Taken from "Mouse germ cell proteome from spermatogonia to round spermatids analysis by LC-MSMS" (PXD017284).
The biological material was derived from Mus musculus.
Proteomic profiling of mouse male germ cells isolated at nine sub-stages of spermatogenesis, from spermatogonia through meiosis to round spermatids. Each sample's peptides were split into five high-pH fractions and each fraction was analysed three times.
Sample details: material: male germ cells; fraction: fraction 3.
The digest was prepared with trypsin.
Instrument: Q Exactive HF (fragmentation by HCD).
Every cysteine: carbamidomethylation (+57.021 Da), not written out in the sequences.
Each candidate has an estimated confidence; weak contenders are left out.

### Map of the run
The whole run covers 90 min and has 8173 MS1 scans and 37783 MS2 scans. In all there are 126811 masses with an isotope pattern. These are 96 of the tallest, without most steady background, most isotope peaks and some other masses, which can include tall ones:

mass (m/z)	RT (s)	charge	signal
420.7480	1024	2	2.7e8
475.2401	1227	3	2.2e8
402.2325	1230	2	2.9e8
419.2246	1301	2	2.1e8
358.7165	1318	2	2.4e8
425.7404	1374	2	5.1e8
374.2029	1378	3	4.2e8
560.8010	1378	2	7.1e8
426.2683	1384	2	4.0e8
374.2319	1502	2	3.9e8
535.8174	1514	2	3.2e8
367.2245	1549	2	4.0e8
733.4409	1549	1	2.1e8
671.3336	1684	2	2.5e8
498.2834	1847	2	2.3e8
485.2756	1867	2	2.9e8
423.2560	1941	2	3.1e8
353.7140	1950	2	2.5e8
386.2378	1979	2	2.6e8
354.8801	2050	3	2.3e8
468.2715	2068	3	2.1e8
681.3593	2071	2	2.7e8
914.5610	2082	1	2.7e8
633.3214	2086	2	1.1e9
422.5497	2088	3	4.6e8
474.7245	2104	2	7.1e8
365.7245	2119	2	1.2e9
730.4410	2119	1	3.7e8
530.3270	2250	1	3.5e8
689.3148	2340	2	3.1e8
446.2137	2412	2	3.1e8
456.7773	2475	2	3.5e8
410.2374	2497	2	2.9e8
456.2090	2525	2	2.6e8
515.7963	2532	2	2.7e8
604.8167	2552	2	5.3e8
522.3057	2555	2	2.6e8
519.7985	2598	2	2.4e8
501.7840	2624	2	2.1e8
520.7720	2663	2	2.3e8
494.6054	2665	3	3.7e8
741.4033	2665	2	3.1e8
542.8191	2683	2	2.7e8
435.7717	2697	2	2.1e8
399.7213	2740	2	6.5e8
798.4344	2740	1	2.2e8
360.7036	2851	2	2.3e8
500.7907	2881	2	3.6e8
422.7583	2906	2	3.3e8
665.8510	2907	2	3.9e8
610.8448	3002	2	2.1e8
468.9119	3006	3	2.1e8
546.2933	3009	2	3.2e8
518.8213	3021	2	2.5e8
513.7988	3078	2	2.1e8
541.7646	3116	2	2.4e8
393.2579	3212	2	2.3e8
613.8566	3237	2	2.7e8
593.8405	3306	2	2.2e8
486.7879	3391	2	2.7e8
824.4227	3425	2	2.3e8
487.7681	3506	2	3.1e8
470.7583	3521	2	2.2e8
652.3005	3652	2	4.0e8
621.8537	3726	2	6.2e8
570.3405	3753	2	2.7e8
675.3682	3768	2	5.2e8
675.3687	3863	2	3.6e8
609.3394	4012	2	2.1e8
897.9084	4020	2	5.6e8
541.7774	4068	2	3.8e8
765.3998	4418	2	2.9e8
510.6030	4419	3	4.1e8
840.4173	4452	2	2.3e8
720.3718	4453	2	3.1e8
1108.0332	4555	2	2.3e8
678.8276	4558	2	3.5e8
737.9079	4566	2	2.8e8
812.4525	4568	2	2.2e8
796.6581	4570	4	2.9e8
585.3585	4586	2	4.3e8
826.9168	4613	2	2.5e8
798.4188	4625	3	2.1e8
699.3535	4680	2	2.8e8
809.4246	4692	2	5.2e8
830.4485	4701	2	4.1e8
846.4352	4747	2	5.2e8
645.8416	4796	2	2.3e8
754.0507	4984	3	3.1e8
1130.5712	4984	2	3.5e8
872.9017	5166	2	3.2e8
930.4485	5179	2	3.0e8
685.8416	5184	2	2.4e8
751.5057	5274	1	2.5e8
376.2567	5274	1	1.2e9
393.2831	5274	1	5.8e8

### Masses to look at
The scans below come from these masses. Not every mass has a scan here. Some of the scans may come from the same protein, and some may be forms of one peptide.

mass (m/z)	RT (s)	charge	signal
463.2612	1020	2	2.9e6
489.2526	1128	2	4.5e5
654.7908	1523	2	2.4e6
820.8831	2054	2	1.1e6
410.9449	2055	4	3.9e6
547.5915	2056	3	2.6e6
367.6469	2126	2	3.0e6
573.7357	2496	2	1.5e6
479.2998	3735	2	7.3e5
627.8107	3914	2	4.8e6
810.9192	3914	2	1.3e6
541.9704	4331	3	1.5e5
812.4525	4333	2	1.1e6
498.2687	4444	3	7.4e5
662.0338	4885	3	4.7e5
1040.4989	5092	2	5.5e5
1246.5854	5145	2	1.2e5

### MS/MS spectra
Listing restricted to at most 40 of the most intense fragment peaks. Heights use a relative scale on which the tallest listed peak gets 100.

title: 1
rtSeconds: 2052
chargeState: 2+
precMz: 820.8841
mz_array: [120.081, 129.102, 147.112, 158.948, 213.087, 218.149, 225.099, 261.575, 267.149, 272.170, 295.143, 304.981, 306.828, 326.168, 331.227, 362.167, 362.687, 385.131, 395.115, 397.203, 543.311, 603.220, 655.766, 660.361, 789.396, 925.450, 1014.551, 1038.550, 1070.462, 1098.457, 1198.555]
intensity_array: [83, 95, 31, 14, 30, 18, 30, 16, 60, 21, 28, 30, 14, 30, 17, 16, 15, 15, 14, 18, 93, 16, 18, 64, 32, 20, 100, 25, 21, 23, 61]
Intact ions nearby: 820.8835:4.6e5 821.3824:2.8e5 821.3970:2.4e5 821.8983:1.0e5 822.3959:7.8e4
Identified fragments: 147.11 -> y1+ | 218.15 -> y2+ | 331.23 -> y3+ | 543.31 -> y5+ | 925.45 -> y8+ | 1038.55 -> y9+ | 1198.56 -> y10+ | 603.22 -> b5+ | 1098.46 -> b9+ | 655.77 -> b11++ | 129.10 -> y1-H2O+ | 1070.46 -> a9+ | 326.17 -> internal PDL | 397.20 -> internal PDLA | 120.08 -> immonium F
Putative peptide: FASHCLMNHPDLAK (99%)
Protein: Sister chromatid cohesion protein PDS5 homolog B (Pds5b, Q4VA53) (or a close relative)

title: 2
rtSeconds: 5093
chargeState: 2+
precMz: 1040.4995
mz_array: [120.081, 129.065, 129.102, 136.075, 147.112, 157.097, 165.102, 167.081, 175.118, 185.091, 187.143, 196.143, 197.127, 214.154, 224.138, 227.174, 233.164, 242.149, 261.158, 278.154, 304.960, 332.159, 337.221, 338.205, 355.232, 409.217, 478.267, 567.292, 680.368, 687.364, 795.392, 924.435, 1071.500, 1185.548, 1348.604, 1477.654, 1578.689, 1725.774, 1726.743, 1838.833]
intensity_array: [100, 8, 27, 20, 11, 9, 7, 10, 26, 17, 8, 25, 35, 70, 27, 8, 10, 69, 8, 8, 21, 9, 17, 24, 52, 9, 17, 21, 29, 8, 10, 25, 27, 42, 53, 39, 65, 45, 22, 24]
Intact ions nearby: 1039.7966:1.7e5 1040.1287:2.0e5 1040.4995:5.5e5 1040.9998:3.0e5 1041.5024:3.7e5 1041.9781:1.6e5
Identified fragments: 175.12 -> y1+ | 409.22 -> y3+ | 567.29 -> y5+ | 680.37 -> y6+ | 795.39 -> y7+ | 924.44 -> y8+ | 1071.50 -> y9+ | 1185.55 -> y10+ | 1348.60 -> y11+ | 1477.65 -> y12+ | 1578.69 -> y13+ | 1725.77 -> y14+ | 1838.83 -> y15+ | 242.15 -> b2+ | 355.23 -> b3+ | 224.14 -> b2-H2O+ | 337.22 -> b3-H2O+ | 338.21 -> b3-NH3+ | 214.15 -> a2+ | 227.17 -> internal LL | 233.16 -> internal LF-CO | 261.16 -> internal LF | 120.08 -> immonium F | 136.08 -> immonium Y
Putative peptide: QLLFTEYNFEDLSASFR (99%)
Protein: Forkhead box protein J3 (Foxj3, Q8BUR3)

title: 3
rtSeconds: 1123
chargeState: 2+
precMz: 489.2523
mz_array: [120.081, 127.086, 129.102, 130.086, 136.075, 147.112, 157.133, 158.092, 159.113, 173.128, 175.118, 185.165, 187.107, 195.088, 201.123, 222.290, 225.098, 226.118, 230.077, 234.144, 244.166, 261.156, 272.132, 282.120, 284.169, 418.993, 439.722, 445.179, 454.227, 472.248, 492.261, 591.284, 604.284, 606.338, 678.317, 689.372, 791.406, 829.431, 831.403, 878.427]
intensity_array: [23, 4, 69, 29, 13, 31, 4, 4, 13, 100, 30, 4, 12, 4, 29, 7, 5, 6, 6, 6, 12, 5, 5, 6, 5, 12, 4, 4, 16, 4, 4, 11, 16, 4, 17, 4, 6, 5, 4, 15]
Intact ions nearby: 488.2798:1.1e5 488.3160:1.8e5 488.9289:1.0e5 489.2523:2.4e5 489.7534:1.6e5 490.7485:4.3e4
Identified fragments: 147.11 -> y1+ | 234.14 -> y2+ | 454.23 -> y4+ | 591.28 -> y5+ | 678.32 -> y6+ | 791.41 -> y7+ | 878.43 -> y8+ | 439.72 -> y8++ | 187.11 -> b2+ | 831.40 -> b8+ | 129.10 -> y1-H2O+ | 130.09 -> y1-NH3+ | 159.11 -> a2+ | 282.12 -> internal SHG | 445.18 -> internal SHGY | 136.08 -> immonium Y
Putative peptide: VSLSHGYSK (99%)
Protein: RalBP1-associated Eps domain-containing protein 2 (Reps2, Q80XA6)

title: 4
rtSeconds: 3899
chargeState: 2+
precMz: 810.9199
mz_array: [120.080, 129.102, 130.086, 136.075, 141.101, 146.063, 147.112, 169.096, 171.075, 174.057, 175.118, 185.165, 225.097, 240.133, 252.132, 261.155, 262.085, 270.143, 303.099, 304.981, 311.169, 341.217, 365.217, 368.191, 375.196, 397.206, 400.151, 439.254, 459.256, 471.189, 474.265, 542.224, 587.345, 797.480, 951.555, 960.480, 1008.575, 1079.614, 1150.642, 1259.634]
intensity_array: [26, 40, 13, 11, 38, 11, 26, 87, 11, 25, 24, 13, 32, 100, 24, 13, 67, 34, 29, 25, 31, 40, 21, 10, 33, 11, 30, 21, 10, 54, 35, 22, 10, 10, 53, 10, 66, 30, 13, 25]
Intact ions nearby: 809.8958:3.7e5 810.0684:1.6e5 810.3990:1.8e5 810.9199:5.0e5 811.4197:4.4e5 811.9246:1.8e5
Identified fragments: 147.11 -> y1+ | 261.16 -> y2+ | 375.20 -> y3+ | 474.27 -> y4+ | 587.35 -> y5+ | 797.48 -> y7+ | 951.56 -> y9+ | 1008.58 -> y10+ | 1079.61 -> y11+ | 1150.64 -> y12+ | 174.06 -> b1+ | 303.10 -> b2+ | 400.15 -> b3+ | 471.19 -> b4+ | 542.22 -> b5+ | 129.10 -> y1-H2O+ | 130.09 -> y1-NH3+ | 146.06 -> a1+ | 240.13 -> internal PAA | 252.13 -> internal PGP | 311.17 -> internal PAAA | 365.22 -> internal PGPL | 368.19 -> internal PAAAG
Putative peptide: [Acetyl]-MEPAAAGPGPLIVNNK (99%)
Protein: Striatin-interacting protein 1 (Strip1, Q8C079)

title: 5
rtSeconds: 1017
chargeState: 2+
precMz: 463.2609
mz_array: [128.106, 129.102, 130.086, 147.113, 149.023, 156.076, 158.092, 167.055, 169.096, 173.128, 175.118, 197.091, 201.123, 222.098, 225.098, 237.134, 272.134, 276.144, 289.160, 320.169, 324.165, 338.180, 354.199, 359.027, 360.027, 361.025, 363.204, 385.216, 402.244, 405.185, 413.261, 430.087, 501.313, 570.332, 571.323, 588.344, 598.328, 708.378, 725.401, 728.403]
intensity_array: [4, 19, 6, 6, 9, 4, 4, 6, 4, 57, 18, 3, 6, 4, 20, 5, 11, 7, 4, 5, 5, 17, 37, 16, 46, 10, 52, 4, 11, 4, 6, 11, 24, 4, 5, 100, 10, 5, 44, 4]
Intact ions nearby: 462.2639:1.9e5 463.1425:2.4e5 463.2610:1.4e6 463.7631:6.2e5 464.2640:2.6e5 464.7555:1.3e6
Identified fragments: 175.12 -> y1+ | 289.16 -> y2+ | 402.24 -> y3+ | 501.31 -> y4+ | 588.34 -> y5+ | 725.40 -> y6+ | 363.20 -> y6++ | 201.12 -> b2+ | 338.18 -> b3+ | 158.09 -> y1-NH3+ | 272.13 -> y2-NH3+ | 385.22 -> y3-NH3+ | 570.33 -> y5-H2O+ | 708.38 -> y6-NH3+ | 354.20 -> y6-H2O++ | 320.17 -> b3-H2O+ | 173.13 -> a2+ | 225.10 -> internal HS | 237.13 -> internal VH | 324.17 -> internal VHS
Putative peptide: TVHSVINR (95%)
Protein: Polypeptide N-acetylgalactosaminyltransferase 1 (Galnt1, O08912) (or a close relative)

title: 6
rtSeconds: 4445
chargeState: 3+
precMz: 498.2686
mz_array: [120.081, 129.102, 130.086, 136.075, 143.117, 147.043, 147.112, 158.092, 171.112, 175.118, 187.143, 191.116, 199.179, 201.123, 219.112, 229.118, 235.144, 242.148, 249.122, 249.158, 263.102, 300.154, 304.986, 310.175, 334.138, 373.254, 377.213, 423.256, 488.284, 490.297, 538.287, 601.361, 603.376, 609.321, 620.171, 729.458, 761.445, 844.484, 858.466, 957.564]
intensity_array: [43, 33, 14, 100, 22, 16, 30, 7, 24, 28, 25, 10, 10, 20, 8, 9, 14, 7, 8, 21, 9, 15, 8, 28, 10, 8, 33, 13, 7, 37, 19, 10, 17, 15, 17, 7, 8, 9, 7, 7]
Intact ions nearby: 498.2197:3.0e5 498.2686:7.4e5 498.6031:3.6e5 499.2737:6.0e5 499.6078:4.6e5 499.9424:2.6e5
Identified fragments: 175.12 -> y1+ | 377.21 -> y3+ | 490.30 -> y4+ | 603.38 -> y5+ | 761.45 -> y7+ | 171.11 -> b2+ | 242.15 -> b3+ | 158.09 -> y1-NH3+ | 858.47 -> y8-H2O+ | 143.12 -> a2+ | 334.14 -> internal AFD | 120.08 -> immonium F
Putative peptide: VAAFDLDGTLITTR (99%)
Protein: Bifunctional polynucleotide phosphatase/kinase (Pnkp, Q9JLV6)

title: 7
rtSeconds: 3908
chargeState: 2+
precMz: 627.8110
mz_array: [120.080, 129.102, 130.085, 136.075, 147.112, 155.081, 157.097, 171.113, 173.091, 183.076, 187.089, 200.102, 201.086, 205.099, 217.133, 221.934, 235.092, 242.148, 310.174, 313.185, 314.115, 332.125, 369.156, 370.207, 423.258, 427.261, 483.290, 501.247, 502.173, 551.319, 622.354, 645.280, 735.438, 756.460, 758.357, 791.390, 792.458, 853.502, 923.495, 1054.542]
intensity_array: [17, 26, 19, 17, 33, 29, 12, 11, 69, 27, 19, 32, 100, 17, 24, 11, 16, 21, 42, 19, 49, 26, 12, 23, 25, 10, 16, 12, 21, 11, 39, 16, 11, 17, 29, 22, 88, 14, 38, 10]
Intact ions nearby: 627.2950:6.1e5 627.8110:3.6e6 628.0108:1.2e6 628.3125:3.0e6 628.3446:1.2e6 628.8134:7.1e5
Identified fragments: 147.11 -> y1+ | 310.17 -> y2+ | 423.26 -> y3+ | 551.32 -> y4+ | 622.35 -> y5+ | 735.44 -> y6+ | 792.46 -> y7+ | 923.50 -> y8+ | 1054.54 -> y9+ | 201.09 -> b2+ | 332.13 -> b3+ | 129.10 -> y1-H2O+ | 130.09 -> y1-NH3+ | 183.08 -> b2-H2O+ | 314.12 -> b3-H2O+ | 502.17 -> b5-H2O+ | 173.09 -> a2+ | 171.11 -> internal GL | 200.10 -> internal AQ | 242.15 -> internal QL | 313.19 -> internal LAQ | 370.21 -> internal GLAQ | 136.08 -> immonium Y
Putative peptide: EAMMGLAQLYK (50%) / EAMMGLAQIYK (50%)
Protein: Sister chromatid cohesion protein PDS5 homolog B (Pds5b, Q4VA53) (or a close relative)

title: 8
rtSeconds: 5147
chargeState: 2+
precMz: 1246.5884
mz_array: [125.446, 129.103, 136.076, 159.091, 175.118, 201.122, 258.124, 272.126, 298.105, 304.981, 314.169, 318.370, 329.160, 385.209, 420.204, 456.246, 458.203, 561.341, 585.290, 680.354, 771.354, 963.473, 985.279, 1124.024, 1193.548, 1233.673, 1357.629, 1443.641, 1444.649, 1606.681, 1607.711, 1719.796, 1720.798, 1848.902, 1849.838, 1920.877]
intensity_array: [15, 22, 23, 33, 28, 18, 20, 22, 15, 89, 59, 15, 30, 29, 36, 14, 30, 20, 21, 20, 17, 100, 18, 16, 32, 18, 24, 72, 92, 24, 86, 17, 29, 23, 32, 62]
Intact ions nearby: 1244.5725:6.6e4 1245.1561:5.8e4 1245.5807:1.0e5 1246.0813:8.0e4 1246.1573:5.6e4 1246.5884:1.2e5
Identified fragments: 175.12 -> y1+ | 420.20 -> y3+ | 680.35 -> y5+ | 963.47 -> y8+ | 1193.55 -> y10+ | 1443.64 -> y12+ | 1719.80 -> y14+ | 258.12 -> b2+ | 329.16 -> b3+ | 458.20 -> b4+ | 771.35 -> b7+ | 314.17 -> internal AEL | 385.21 -> internal AAEL | 136.08 -> immonium Y | 159.09 -> immonium W | 1444.65 -> y12+ isotope | 1720.80 -> y14+ isotope
Putative peptide: WAAELAELYSYTEGPEFLMNR with an M+2 precursor (90%)
Protein: Striatin-interacting protein 1 (Strip1, Q8C079)

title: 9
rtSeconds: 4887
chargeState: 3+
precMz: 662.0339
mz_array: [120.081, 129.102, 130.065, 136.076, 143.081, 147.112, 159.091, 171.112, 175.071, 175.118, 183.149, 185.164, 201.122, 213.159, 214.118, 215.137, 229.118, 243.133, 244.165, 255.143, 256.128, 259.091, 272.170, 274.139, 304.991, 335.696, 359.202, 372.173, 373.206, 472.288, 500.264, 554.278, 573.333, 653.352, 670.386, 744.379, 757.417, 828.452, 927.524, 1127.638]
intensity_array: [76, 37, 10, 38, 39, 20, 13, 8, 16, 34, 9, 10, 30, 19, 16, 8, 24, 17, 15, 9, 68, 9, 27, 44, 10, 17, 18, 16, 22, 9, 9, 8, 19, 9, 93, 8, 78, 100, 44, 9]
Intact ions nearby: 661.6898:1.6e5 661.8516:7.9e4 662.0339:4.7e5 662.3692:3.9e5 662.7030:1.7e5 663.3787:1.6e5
Identified fragments: 175.12 -> y1+ | 272.17 -> y2+ | 359.20 -> y3+ | 472.29 -> y4+ | 573.33 -> y5+ | 670.39 -> y6+ | 335.70 -> y6++ | 757.42 -> y7+ | 828.45 -> y8+ | 927.52 -> y9+ | 1127.64 -> y11+ | 175.07 -> b2+ | 274.14 -> b3+ | 373.21 -> b4+ | 744.38 -> b7+ | 255.14 -> y2-NH3+ | 256.13 -> b3-H2O+ | 171.11 -> internal VA | 185.16 -> internal VI-CO | 201.12 -> internal LS | 213.16 -> internal VI | 215.14 -> internal TL | 243.13 -> internal IE | 259.09 -> internal EE | 372.17 -> internal IEE
Putative peptide: SSVVIEELSLVASPTLSPR (99%)
Protein: Serine/threonine-protein kinase N2 (Pkn2, Q8BWW9)

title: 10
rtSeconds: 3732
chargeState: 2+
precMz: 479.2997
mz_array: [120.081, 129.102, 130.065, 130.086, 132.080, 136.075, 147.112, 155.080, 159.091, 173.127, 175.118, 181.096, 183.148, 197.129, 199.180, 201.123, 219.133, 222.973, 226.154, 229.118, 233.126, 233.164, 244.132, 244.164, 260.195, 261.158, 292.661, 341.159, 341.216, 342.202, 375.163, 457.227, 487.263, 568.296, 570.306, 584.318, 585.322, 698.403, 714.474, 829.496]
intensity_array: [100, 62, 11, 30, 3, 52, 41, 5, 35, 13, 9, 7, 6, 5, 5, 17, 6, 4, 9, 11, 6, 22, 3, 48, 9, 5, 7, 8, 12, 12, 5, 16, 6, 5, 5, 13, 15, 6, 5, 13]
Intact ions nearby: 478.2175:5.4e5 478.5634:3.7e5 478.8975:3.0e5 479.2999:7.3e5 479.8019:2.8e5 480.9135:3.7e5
Identified fragments: 147.11 -> y1+ | 260.20 -> y2+ | 714.47 -> y6+ | 829.50 -> y7+ | 244.13 -> b2+ | 585.32 -> b5+ | 698.40 -> b6+ | 129.10 -> y1-H2O+ | 130.09 -> y1-NH3+ | 568.30 -> b5-NH3+
Putative peptide: KDLLDIIK (50%) / KDLLDLIK (50%)
Protein: Sister chromatid cohesion protein PDS5 homolog B (Pds5b, Q4VA53) (or a close relative)

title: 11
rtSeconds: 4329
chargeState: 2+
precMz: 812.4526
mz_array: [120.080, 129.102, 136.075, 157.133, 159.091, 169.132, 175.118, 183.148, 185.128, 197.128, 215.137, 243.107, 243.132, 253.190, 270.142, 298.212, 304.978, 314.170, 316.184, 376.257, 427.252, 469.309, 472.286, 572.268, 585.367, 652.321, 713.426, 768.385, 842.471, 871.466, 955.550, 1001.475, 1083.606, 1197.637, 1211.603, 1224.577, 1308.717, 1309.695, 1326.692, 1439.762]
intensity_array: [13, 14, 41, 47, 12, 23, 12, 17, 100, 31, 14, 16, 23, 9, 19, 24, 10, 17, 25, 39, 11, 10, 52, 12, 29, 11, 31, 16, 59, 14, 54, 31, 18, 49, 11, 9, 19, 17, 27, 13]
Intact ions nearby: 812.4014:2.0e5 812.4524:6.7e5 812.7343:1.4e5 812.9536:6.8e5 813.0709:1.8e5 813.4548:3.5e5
Identified fragments: 316.18 -> y3+ | 472.29 -> y4+ | 585.37 -> y5+ | 713.43 -> y6+ | 842.47 -> y7+ | 955.55 -> y8+ | 1083.61 -> y9+ | 1326.69 -> y11+ | 1439.76 -> y12+ | 185.13 -> b2+ | 298.21 -> b3+ | 427.25 -> b4+ | 1308.72 -> b11+ | 652.32 -> b6-NH3+ | 157.13 -> a2+ | 169.13 -> internal PV-CO | 197.13 -> internal PV | 215.14 -> internal LE-CO | 243.11 -> internal NQ | 243.13 -> internal LE | 314.17 -> internal ALE
Putative peptide: IALENQLEQLRPVT (99%)
Protein: RalBP1-associated Eps domain-containing protein 2 (Reps2, Q80XA6)

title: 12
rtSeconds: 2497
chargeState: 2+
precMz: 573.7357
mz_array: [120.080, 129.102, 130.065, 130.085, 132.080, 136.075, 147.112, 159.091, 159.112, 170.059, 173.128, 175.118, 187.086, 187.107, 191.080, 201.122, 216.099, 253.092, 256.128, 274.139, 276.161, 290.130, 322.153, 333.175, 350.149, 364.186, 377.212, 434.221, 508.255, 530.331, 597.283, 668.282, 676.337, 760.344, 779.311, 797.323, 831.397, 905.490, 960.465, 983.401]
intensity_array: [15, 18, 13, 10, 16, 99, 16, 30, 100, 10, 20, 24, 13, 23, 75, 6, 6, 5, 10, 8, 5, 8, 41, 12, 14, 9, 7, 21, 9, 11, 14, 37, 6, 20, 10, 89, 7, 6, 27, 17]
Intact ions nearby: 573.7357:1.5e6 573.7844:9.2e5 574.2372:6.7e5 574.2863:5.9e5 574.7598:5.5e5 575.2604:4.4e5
Identified fragments: 175.12 -> y1+ | 377.21 -> y3+ | 508.26 -> y4+ | 668.28 -> y5+ | 797.32 -> y6+ | 983.40 -> y7+ | 350.15 -> b2+ | 779.31 -> y6-H2O+ | 322.15 -> a2+ | 136.08 -> immonium Y | 159.09 -> immonium W
Putative peptide: YWECMTTR (99%)
Protein: Set1/Ash2 histone methyltransferase complex subunit ASH2 (Ash2l, Q91X20)

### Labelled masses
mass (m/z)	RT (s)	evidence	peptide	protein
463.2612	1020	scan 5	TVHSVINR	Galnt1 (or a close relative)
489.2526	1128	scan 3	VSLSHGYSK	Reps2
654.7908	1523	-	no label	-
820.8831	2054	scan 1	FASHCLMNHPDLAK	Pds5b (or a close relative)
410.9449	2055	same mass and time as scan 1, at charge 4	FASHCLMNHPDLAK	Pds5b (or a close relative)
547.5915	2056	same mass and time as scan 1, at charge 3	FASHCLMNHPDLAK	Pds5b (or a close relative)
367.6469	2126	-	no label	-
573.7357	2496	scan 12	YWECMTTR	Ash2l
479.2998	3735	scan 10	KDLLDIIK (I or L uncertain)	Pds5b (or a close relative)
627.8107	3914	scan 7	EAMMGLAQLYK (I or L uncertain)	Pds5b (or a close relative)
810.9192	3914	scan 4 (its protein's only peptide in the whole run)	[Acetyl]-MEPAAAGPGPLIVNNK	Strip1 (rests on one peptide)
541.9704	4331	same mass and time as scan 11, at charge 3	IALENQLEQLRPVT	Reps2
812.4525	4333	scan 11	IALENQLEQLRPVT	Reps2
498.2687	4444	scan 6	VAAFDLDGTLITTR	Pnkp
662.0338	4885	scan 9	SSVVIEELSLVASPTLSPR	Pkn2
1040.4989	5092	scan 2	QLLFTEYNFEDLSASFR	Foxj3
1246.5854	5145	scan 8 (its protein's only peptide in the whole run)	WAAELAELYSYTEGPEFLMNR with an M+2 precursor	Strip1 (rests on one peptide)

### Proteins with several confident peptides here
- Scans 1, 7 and 10: 3 peptides of Sister chromatid cohesion protein PDS5 homolog B (Pds5b, Q4VA53). These scans cover residues 336-349, 407-417 and 507-514 of its 1446 residues. Each could also come from a close relative.
- Scans 3 and 11: 2 peptides of RalBP1-associated Eps domain-containing protein 2 (Reps2, Q80XA6). These scans cover residues 192-200 and 632-645 of its 647 residues.
- Scans 4 and 8: 2 peptides of Striatin-interacting protein 1 (Strip1, Q8C079). These scans cover residues 1-16 and 78-98 of its 837 residues.